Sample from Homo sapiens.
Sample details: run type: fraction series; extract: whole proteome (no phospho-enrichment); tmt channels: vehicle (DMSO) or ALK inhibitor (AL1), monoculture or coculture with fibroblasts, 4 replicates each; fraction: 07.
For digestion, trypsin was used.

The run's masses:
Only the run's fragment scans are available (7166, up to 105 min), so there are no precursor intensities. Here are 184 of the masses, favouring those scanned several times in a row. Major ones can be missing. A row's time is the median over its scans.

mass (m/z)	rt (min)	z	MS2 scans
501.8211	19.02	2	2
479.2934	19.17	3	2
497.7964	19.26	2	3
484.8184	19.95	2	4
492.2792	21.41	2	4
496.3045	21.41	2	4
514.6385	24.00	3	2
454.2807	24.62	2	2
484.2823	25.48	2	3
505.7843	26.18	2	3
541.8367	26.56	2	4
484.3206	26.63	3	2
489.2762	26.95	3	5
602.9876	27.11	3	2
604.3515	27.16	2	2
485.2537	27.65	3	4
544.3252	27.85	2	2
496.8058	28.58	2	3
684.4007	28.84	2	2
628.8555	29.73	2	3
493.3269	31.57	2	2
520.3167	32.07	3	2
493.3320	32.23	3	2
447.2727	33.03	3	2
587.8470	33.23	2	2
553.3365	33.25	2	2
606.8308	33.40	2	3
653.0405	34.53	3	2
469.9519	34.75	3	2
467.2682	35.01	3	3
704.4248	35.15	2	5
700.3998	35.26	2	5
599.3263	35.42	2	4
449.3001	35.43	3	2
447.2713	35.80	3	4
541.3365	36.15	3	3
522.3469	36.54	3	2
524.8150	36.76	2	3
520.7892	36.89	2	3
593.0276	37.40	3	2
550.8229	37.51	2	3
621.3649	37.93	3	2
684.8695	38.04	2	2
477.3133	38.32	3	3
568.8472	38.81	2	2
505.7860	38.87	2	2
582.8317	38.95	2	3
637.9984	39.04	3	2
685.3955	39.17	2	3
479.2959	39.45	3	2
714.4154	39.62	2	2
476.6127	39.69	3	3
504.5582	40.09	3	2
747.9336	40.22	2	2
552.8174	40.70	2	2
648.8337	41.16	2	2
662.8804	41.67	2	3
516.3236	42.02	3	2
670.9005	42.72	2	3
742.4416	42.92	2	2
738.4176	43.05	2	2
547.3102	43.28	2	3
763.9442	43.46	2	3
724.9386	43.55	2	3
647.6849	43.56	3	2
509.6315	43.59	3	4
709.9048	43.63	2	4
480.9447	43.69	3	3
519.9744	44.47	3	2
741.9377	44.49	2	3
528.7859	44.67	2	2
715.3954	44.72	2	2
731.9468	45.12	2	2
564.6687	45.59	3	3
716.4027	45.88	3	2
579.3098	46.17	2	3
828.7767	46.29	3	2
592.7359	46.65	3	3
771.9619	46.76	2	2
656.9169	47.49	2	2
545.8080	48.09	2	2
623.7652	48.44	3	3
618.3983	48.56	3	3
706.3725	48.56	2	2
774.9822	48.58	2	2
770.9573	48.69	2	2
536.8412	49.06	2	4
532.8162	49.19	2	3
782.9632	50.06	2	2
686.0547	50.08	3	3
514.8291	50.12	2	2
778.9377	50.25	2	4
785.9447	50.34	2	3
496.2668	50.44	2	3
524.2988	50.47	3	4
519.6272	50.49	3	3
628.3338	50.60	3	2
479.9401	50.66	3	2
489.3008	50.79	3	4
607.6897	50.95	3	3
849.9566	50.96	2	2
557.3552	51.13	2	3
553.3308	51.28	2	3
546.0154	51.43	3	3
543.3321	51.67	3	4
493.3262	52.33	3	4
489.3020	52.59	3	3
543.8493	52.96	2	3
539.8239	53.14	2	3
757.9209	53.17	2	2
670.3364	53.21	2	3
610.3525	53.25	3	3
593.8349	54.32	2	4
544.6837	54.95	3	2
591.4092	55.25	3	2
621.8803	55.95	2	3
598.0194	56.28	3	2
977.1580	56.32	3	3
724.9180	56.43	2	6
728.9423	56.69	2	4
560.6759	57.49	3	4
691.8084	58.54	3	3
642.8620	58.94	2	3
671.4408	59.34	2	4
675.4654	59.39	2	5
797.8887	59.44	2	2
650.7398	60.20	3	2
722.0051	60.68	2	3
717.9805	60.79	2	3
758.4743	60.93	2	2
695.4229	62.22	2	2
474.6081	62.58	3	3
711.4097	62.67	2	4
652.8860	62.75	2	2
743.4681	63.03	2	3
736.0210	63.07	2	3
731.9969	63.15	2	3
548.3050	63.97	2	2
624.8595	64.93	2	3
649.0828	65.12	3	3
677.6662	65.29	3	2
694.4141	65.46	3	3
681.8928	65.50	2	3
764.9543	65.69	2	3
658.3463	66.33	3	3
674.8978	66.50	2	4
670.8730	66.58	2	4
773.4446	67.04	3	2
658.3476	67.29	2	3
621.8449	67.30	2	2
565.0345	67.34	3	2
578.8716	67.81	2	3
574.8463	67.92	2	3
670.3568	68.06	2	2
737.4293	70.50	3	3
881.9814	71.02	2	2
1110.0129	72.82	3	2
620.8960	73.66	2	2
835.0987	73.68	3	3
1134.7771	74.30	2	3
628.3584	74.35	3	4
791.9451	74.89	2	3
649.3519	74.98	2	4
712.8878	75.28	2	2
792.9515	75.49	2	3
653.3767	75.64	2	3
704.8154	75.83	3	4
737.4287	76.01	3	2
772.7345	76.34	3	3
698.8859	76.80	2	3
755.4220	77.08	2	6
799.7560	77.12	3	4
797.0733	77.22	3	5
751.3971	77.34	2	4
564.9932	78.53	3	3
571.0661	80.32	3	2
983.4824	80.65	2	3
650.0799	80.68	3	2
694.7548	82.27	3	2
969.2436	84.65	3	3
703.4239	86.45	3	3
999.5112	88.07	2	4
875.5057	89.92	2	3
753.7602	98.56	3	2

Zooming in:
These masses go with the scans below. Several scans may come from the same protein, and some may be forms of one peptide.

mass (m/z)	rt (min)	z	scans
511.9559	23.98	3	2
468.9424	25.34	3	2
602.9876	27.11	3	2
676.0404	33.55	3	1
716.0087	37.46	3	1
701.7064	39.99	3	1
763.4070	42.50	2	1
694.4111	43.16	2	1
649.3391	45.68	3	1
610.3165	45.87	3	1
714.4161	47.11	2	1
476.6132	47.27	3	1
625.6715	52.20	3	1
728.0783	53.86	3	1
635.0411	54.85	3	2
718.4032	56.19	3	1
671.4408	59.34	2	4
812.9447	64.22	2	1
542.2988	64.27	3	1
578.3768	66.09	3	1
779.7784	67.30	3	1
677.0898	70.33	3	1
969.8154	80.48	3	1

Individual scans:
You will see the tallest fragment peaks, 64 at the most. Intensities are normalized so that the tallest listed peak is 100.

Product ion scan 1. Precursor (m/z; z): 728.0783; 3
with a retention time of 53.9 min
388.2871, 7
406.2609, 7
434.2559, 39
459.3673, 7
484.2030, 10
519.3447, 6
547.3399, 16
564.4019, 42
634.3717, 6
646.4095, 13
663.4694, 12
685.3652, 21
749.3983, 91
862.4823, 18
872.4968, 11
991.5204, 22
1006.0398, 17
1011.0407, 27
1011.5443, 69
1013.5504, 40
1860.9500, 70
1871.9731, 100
Labelled peaks: 564.4019 y2 +LK(tmtpro), 663.4694 y3 +V, 434.2559 b1 +(tmtpro)-E, 547.3399 b2 +L, 634.3717 b3 +S, 749.3983 b4 +D, 862.4823 b5 +L, 991.5204 b6 +E, 406.2609 a1, 519.3447 a2
Putative IDs:
* (tmtpro)-ELSDLEEENRVLK(tmtpro) 0.99

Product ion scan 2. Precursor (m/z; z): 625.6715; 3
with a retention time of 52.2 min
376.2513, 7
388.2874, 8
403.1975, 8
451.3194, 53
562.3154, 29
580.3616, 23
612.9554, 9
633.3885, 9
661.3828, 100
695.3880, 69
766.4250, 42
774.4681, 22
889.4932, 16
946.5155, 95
Labelled peaks: 451.3194 y1 +K(tmtpro), 580.3616 y2 +E, 695.3880 y3 +D, 766.4250 y4 +A, 376.2513 b1 +(tmtpro)-A, 562.3154 b3 +EG, 661.3828 b4 +V, 774.4681 b5 +I, 889.4932 b6 +D, 946.5155 b7 +G, 633.3885 a4
Putative IDs:
* (tmtpro)-AEGVIDGYADEK(tmtpro) 0.99

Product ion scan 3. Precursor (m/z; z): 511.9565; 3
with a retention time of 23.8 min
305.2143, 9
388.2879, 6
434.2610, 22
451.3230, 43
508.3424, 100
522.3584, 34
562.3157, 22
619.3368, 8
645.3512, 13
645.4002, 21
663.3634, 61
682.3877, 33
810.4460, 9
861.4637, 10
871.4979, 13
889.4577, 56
Labelled peaks: 451.3230 y1 +K(tmtpro), 508.3424 y2 +G, 645.4002 y3 +H, 871.4979 y5 +PE, 434.2610 b1 +(tmtpro)-E, 562.3157 b2 +Q, 663.3634 b3 +T, 889.4577 b5 +PE, 645.3512 b3-H2O, 861.4637 a5, 305.2143 intact tag
Putative IDs:
* (tmtpro)-EQTPEHGK(tmtpro) 0.99

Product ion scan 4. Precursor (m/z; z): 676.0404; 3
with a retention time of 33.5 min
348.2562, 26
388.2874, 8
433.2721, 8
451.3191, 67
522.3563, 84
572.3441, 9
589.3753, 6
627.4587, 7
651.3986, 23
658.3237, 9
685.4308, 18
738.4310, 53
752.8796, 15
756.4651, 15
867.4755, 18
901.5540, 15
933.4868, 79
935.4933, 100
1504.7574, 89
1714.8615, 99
Labelled peaks: 451.3191 y1 +K(tmtpro), 522.3563 y2 +A, 651.3986 y3 +E, 738.4310 y4 +S, 867.4755 y5 +E, 433.2721 b1 +(tmtpro)-Q, 589.3753 b2 +R, 901.5540 b5 +LAQ, 1504.7574 b10, 752.8796 b10^2+, 572.3441 b2-NH3, 685.4308 b3-NH3, 756.4651 b4-NH3
Putative IDs:
* (tmtpro)-QRLAQEEESEAK(tmtpro) 0.99

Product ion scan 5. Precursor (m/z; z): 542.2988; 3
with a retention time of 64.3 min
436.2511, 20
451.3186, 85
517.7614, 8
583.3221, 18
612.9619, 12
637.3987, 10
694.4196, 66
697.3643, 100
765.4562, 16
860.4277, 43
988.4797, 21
Labelled peaks: 451.3186 y1 +K(tmtpro), 637.3987 y2 +W, 694.4196 y3 +G, 765.4562 y4 +A, 436.2511 b1 +(tmtpro)-M, 583.3221 b2 +F, 697.3643 b3 +N, 860.4277 b4 +Y, 988.4797 b6 +AG
Putative IDs:
* (tmtpro)-MFNYAGWK(tmtpro) 0.99

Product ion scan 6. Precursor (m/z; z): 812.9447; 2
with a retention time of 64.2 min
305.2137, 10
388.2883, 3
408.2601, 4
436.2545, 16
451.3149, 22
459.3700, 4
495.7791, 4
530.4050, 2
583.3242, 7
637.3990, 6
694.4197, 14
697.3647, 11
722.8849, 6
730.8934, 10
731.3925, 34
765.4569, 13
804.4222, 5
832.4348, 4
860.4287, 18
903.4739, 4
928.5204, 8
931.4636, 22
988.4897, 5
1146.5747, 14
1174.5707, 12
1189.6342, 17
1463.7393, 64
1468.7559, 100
Same neutral mass as scan 5, in a different charge state and at about the same time. Shared peaks include that scan's b2, b3, b4, b6, y1, y2, y3 and y4.
Labelled peaks: 451.3149 y1 +K(tmtpro), 637.3990 y2 +W, 694.4197 y3 +G, 765.4569 y4 +A, 928.5204 y5 +Y, 1189.6342 y7 +FN, 436.2545 b1 +(tmtpro)-M, 583.3242 b2 +F, 697.3647 b3 +N, 860.4287 b4 +Y, 931.4636 b5 +A, 988.4897 b6 +G, 1174.5707 b7 +W, 408.2601 a1, 832.4348 a4, 903.4739 a5, 1146.5747 a7, 804.4222 p-NH3^2+, 305.2137 intact tag
Putative IDs:
* (tmtpro)-MFNYAGWK(tmtpro) 0.99

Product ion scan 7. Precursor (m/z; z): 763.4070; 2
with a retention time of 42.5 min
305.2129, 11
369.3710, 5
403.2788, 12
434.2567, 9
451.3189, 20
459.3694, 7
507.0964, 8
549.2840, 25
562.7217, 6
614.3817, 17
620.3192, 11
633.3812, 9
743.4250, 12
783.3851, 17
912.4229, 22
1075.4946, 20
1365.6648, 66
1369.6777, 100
Labelled peaks: 451.3189 y1 +K(tmtpro), 614.3817 y2 +Y, 743.4250 y3 +E, 434.2567 b1 +(tmtpro)-E, 549.2840 b2 +D, 620.3192 b3 +A, 783.3851 b4 +Y, 912.4229 b5 +E, 1075.4946 b6 +Y, 305.2129 intact tag
Putative IDs:
* (tmtpro)-EDAYEYK(tmtpro) 0.99

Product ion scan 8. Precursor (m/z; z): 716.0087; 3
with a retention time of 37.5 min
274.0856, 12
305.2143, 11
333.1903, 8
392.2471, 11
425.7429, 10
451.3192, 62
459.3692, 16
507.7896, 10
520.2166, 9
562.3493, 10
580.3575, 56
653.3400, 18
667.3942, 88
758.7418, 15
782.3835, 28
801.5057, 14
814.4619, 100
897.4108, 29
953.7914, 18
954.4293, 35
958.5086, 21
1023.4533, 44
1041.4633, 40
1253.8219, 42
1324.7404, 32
Labelled peaks: 451.3192 y1 +K(tmtpro), 580.3575 y2 +E, 667.3942 y3 +S, 814.4619 y4 +F, 958.5086 y6 +GS, 392.2471 b1 +(tmtpro)-S, 653.3400 b4 +SSS, 782.3835 b5 +E, 897.4108 b6 +D, 954.4293 b7 +G, 1041.4633 b8 +S, 562.3493 y2-H2O, 1023.4533 b8-H2O, 305.2143 intact tag
Putative IDs:
* (tmtpro)-SSSSEDGSM(ox)GSFSEK(tmtpro) 0.99

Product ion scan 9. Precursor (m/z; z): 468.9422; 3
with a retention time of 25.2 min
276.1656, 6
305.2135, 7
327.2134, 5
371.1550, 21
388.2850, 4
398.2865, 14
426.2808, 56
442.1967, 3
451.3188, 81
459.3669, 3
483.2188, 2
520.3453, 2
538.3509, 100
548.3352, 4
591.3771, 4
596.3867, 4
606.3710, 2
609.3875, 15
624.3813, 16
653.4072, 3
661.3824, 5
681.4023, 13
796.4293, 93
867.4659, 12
Labelled peaks: 451.3188 y1 +K(tmtpro), 538.3509 y2 +S, 609.3875 y3 +A, 327.2134 b3 +VRA, 426.2808 b4 +V, 624.3813 b6 +PT, 681.4023 b7 +G, 796.4293 b8 +D, 867.4659 b9 +A, 520.3453 y2-H2O, 591.3771 y3-H2O, 606.3710 b6-H2O, 398.2865 a4, 596.3867 a6, 653.4072 a7, 371.1550 PTGD internal, 305.2135 intact tag
Putative IDs:
* VRAVPTGDASK(tmtpro) 0.99

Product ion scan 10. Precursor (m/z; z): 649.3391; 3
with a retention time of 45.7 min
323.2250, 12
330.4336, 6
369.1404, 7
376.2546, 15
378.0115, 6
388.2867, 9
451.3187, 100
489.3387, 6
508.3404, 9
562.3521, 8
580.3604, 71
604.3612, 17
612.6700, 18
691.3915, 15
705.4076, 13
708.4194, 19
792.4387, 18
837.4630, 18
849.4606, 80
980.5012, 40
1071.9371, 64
Labelled peaks: 451.3187 y1 +K(tmtpro), 580.3604 y2 +E, 708.4194 y3 +Q, 837.4630 y4 +E, 376.2546 b1 +(tmtpro)-A, 489.3387 b2 +I, 604.3612 b3 +D, 705.4076 b4 +T, 792.4387 b5 +S, 849.4606 b6 +G, 980.5012 b7 +M, 562.3521 y2-H2O, 691.3915 y3-NH3
Putative IDs:
* (tmtpro)-AIDTSGMEEQEK(tmtpro) 0.99

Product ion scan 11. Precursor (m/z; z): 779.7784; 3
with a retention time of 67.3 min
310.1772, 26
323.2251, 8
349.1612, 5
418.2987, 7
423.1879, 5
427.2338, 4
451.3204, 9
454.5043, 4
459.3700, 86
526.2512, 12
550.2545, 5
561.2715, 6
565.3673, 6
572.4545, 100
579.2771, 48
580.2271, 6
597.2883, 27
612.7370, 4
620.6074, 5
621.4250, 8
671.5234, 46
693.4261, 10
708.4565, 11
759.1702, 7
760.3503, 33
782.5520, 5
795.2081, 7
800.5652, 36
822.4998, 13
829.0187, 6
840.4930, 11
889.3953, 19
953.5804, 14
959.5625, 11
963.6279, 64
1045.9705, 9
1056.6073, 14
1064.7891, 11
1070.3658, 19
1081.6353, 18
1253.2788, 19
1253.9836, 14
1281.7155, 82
Labelled peaks: 451.3204 y1 +K(tmtpro), 621.4250 y3 +LG, 708.4565 y4 +S, 822.4998 y5 +N, 959.5625 y6 +H, 1056.6073 y7 +P, 418.2987 b1 +(tmtpro)-L, 565.3673 b2 +F, 693.4261 b3 +Q, 840.4930 b4 +F, 953.5804 b5 +L, 1081.6353 b6 +Q, 1281.7155 b8 +AE, 349.1612 PHN internal
Putative IDs:
* (tmtpro)-LFQFLQAEPHNSLGK(tmtpro) 0.99

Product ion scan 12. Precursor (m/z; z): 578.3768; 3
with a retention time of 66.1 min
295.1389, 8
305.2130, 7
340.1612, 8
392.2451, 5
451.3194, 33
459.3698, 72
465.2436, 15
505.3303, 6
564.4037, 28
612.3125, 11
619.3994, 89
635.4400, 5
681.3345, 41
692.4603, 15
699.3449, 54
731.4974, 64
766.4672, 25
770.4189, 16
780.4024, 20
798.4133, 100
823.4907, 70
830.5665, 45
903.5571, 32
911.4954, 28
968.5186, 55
Labelled peaks: 451.3194 y1 +K(tmtpro), 564.4037 y2 +L, 635.4400 y3 +A, 692.4603 y4 +G, 903.5571 y6 +PN, 392.2451 b1 +(tmtpro)-S, 505.3303 b2 +L, 731.4974 b4 +LL, 830.5665 b5 +V, 340.1612 PNGA internal, 305.2130 intact tag
Putative IDs:
* (tmtpro)-SLLLVPNGALK(tmtpro) 0.99

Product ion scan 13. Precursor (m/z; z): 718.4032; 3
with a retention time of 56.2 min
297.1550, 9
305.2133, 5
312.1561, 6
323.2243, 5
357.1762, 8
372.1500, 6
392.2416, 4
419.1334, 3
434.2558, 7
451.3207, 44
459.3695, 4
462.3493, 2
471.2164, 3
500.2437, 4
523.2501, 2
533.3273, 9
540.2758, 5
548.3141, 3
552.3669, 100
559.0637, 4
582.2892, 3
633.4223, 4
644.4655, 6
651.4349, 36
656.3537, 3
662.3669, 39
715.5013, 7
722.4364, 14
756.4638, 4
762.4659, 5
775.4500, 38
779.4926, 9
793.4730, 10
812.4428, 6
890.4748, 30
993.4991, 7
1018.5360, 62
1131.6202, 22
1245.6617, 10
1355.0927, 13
Labelled peaks: 451.3207 y1 +K(tmtpro), 552.3669 y2 +T, 651.4349 y3 +V, 779.4926 y4 +Q, 434.2558 b1 +(tmtpro)-E, 533.3273 b2 +V, 662.3669 b3 +E, 775.4500 b4 +I, 890.4748 b5 +D, 1018.5360 b6 +Q, 1131.6202 b7 +L, 1245.6617 b8 +N, 633.4223 y3-H2O, 762.4659 y4-NH3, 357.1762 IDQ internal, 372.1500 NEQ internal, 471.2164 DQLN internal, 305.2133 intact tag
Putative IDs:
* (tmtpro)-EVEIDQLNEQVTK(tmtpro) 0.99

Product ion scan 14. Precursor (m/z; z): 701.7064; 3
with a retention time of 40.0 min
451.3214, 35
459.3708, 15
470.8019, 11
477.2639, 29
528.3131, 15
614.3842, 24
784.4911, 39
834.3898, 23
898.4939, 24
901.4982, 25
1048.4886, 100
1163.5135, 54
Labelled peaks: 451.3214 y1 +K(tmtpro), 614.3842 y2 +Y, 784.4911 y4 +GL, 470.8019 y5^2+ +R, 528.3131 y6^2+ +D, 477.2639 b2 +(tmtpro)-GD, 834.3898 b5 +NNE, 1048.4886 b7 +VD, 1163.5135 b8 +D
Putative IDs:
* (tmtpro)-GDNNEVDDRGLYK(tmtpro) 0.99

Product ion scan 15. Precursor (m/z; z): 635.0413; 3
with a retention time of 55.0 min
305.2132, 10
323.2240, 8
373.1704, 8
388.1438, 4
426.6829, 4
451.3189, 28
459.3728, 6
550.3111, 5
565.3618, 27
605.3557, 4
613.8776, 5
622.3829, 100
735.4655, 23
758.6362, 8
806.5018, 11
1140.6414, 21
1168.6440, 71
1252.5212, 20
Labelled peaks: 451.3189 y1 +K(tmtpro), 565.3618 y2 +N, 622.3829 y3 +G, 735.4655 y4 +I, 806.5018 y5 +A, 1168.6440 b8, 605.3557 y3-NH3, 1140.6414 a8, 305.2132 intact tag
Putative IDs:
* (tmtpro)-RSSIMAFAIGNK(tmtpro) 0.90

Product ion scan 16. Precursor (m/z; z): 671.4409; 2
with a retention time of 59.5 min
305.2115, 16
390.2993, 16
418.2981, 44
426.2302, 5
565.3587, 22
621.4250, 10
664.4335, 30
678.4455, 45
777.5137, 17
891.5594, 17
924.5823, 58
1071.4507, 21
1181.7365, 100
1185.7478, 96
Labelled peaks: 621.4250 y3 +GLK(tmtpro), 678.4455 y4 +G, 777.5137 y5 +V, 924.5823 y6 +F, 418.2981 b1 +(tmtpro)-L, 664.4335 b3 +FV, 891.5594 b6 +GGL, 390.2993 a1, 305.2115 intact tag
Putative IDs:
* (tmtpro)-LFVGGLK(tmtpro) 0.90

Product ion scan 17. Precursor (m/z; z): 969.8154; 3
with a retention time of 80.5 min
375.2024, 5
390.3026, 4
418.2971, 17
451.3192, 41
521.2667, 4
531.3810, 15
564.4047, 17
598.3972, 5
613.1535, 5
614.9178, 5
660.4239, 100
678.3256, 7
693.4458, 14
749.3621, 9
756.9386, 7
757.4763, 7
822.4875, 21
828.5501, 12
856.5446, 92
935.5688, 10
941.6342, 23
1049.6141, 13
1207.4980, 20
Labelled peaks: 451.3192 y1 +K(tmtpro), 564.4047 y2 +L, 693.4458 y3 +E, 822.4875 y4 +E, 935.5688 y5 +L, 1049.6141 y6 +N, 678.3256 b3 +(tmtpro)-DEE, 749.3621 b4 +A, 1207.4980 b8, 375.2024 LFN internal
Putative IDs:
* (tmtpro)-DEEADNDNYEVLFNLEELK(tmtpro) 0.99

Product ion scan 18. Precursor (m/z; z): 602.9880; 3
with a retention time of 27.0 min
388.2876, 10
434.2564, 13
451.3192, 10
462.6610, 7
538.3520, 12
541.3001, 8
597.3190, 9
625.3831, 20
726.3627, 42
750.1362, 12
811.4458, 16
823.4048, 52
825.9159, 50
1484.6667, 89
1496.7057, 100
Labelled peaks: 451.3192 y1 +K(tmtpro), 538.3520 y2 +S, 625.3831 y3 +S, 811.4458 y5 +GE, 541.3001 y8^2+ +GGR, 434.2564 b1 +(tmtpro)-E, 597.3190 b2 +Y, 726.3627 b3 +E
Putative IDs:
* (tmtpro)-EYEGGRGESSK(tmtpro) 0.99

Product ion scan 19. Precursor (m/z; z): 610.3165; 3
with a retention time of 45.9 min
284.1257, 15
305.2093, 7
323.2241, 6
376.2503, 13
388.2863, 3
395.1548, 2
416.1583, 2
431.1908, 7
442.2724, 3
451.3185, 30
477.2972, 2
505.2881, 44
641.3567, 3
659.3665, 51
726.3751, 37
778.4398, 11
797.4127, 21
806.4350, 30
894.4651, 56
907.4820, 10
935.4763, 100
Labelled peaks: 451.3185 y1 +K(tmtpro), 726.3751 y3 +DC(cam), 797.4127 y4 +A, 894.4651 y5 +P, 376.2503 b1 +(tmtpro)-A, 505.2881 b2 +E, 659.3665 b4 +PG, 806.4350 b5 +F, 935.4763 b6 +E, 641.3567 b4-H2O, 477.2972 a2, 778.4398 a5, 907.4820 a6, 284.1257 EPG internal, 431.1908 EPGF internal
Putative IDs:
* (tmtpro)-AEPGFEPADC(cam)K(tmtpro) 0.99

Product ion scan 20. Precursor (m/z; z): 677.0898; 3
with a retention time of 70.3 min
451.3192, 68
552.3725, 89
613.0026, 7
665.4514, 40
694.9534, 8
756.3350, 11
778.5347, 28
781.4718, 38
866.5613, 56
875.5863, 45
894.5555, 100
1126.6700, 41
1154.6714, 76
Labelled peaks: 451.3192 y1 +K(tmtpro), 552.3725 y2 +T, 665.4514 y3 +I, 778.5347 y4 +L, 875.5863 y5 +P, 781.4718 b7, 894.5555 b8 +I, 1154.6714 b10 +PY, 866.5613 a8, 1126.6700 a10
Putative IDs:
* RFPVAPLIPYPLITK(tmtpro) 0.99

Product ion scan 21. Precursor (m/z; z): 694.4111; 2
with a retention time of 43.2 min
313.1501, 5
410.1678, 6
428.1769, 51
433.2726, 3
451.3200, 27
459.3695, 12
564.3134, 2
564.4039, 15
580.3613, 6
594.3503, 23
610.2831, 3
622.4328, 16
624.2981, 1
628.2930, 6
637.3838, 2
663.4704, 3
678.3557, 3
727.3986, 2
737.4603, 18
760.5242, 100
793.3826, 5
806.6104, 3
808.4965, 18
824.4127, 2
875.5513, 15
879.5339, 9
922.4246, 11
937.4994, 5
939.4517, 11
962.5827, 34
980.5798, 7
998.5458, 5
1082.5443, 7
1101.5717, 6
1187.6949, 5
Labelled peaks: 451.3200 y1 +K(tmtpro), 564.4039 y2 +L, 663.4704 y3 +V, 760.5242 y4 +P, 875.5513 y5 +D, 962.5827 y6 +S, 1187.6949 y8 +PQ, 594.3503 y8^2+, 628.2930 b6, 824.4127 b8 +PV, 937.4994 b9 +L, 610.2831 b6-H2O, 313.1501 PQS internal, 428.1769 PQSD internal, 624.2981 PQSDPV internal
Putative IDs:
* SLPQSDPVLK(tmtpro) 0.99

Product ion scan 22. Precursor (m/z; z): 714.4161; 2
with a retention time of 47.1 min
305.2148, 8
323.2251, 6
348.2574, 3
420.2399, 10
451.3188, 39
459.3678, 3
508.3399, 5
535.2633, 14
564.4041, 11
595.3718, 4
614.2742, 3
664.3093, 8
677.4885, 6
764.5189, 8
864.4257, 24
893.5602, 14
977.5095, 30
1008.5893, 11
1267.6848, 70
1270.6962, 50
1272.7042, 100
Labelled peaks: 451.3188 y1 +K(tmtpro), 564.4041 y2 +I, 677.4885 y3 +L, 764.5189 y4 +S, 893.5602 y5 +E, 1008.5893 y6 +D, 420.2399 b1 +(tmtpro)-D, 535.2633 b2 +D, 664.3093 b3 +E, 864.4257 b5 +SL, 977.5095 b6 +I, 305.2148 intact tag
Putative IDs:
* (tmtpro)-DDESLIK(tmtpro) 0.99

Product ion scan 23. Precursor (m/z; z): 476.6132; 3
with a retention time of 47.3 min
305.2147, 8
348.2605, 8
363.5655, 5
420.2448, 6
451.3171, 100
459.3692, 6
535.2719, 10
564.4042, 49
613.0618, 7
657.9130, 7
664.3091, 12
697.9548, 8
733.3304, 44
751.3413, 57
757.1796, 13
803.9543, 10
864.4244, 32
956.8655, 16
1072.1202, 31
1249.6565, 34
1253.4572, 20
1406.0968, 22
The same neutral mass as scan 22, in a different charge state and at about the same time. The peaks in common include scan 22's b1, b2, b3, b5, y1 and y2.
Labelled peaks: 451.3171 y1 +K(tmtpro), 564.4042 y2 +I, 420.2448 b1 +(tmtpro)-D, 535.2719 b2 +D, 664.3091 b3 +E, 751.3413 b4 +S, 864.4244 b5 +L, 733.3304 b4-H2O, 305.2147 intact tag
Putative IDs:
* (tmtpro)-DDESLIK(tmtpro) 0.99

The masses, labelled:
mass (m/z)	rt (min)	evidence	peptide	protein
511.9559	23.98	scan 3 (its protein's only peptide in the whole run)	(tmtpro)-EQTPEHGK(tmtpro)	RSL1D1 (rests on one peptide)
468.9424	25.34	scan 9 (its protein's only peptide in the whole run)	VRAVPTGDASK(tmtpro)	FLNA (rests on one peptide)
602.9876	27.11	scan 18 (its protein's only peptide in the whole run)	(tmtpro)-EYEGGRGESSK(tmtpro)	SSRP1 (rests on one peptide)
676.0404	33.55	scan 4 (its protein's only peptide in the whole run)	(tmtpro)-QRLAQEEESEAK(tmtpro)	PES1 (rests on one peptide)
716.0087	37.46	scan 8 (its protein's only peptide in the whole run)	(tmtpro)-SSSSEDGSM(ox)GSFSEK(tmtpro)	EMC1 (rests on one peptide)
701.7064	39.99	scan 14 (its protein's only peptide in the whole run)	(tmtpro)-GDNNEVDDRGLYK(tmtpro)	SEC11C (rests on one peptide)
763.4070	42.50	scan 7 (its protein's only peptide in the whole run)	(tmtpro)-EDAYEYK(tmtpro)	MPHOSPH10 (rests on one peptide)
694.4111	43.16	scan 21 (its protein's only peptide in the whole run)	SLPQSDPVLK(tmtpro)	GLOD4 (rests on one peptide)
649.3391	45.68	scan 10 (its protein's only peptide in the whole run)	(tmtpro)-AIDTSGMEEQEK(tmtpro)	EFR3A (rests on one peptide)
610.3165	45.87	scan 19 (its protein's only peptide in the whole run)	(tmtpro)-AEPGFEPADC(cam)K(tmtpro)	CEBPB (rests on one peptide)
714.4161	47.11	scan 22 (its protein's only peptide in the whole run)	(tmtpro)-DDESLIK(tmtpro)	ARHGDIB (rests on one peptide)
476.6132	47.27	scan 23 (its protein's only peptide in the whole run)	(tmtpro)-DDESLIK(tmtpro)	ARHGDIB (rests on one peptide)
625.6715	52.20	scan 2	(tmtpro)-AEGVIDGYADEK(tmtpro)	AKAP9
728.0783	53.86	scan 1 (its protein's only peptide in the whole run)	(tmtpro)-ELSDLEEENRVLK(tmtpro)	SPECC1 (rests on one peptide)
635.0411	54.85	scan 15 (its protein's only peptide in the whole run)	(tmtpro)-RSSIMAFAIGNK(tmtpro)	COL6A3 (rests on one peptide)
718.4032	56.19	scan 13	(tmtpro)-EVEIDQLNEQVTK(tmtpro)	AKAP9
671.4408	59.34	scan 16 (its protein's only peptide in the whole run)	(tmtpro)-LFVGGLK(tmtpro)	HNRNPA0 (or a close relative) (rests on one peptide)
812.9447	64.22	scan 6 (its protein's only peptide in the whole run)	(tmtpro)-MFNYAGWK(tmtpro)	CERS2 (rests on one peptide)
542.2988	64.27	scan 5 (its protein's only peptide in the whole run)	(tmtpro)-MFNYAGWK(tmtpro)	CERS2 (rests on one peptide)
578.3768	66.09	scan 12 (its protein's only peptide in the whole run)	(tmtpro)-SLLLVPNGALK(tmtpro)	COMMD7 (rests on one peptide)
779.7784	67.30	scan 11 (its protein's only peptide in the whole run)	(tmtpro)-LFQFLQAEPHNSLGK(tmtpro)	EDC4 (rests on one peptide)
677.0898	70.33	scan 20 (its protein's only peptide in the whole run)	RFPVAPLIPYPLITK(tmtpro)	RBM25 (rests on one peptide)
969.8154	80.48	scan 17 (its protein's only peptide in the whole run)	(tmtpro)-DEEADNDNYEVLFNLEELK(tmtpro)	PREPL (rests on one peptide)

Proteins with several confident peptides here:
- Scans 2 and 13: 2 peptides of A-kinase anchor protein 9 (AKAP9, Q99996). These scans cover residues 1920-1931 and 2291-2303 of its 3907 residues.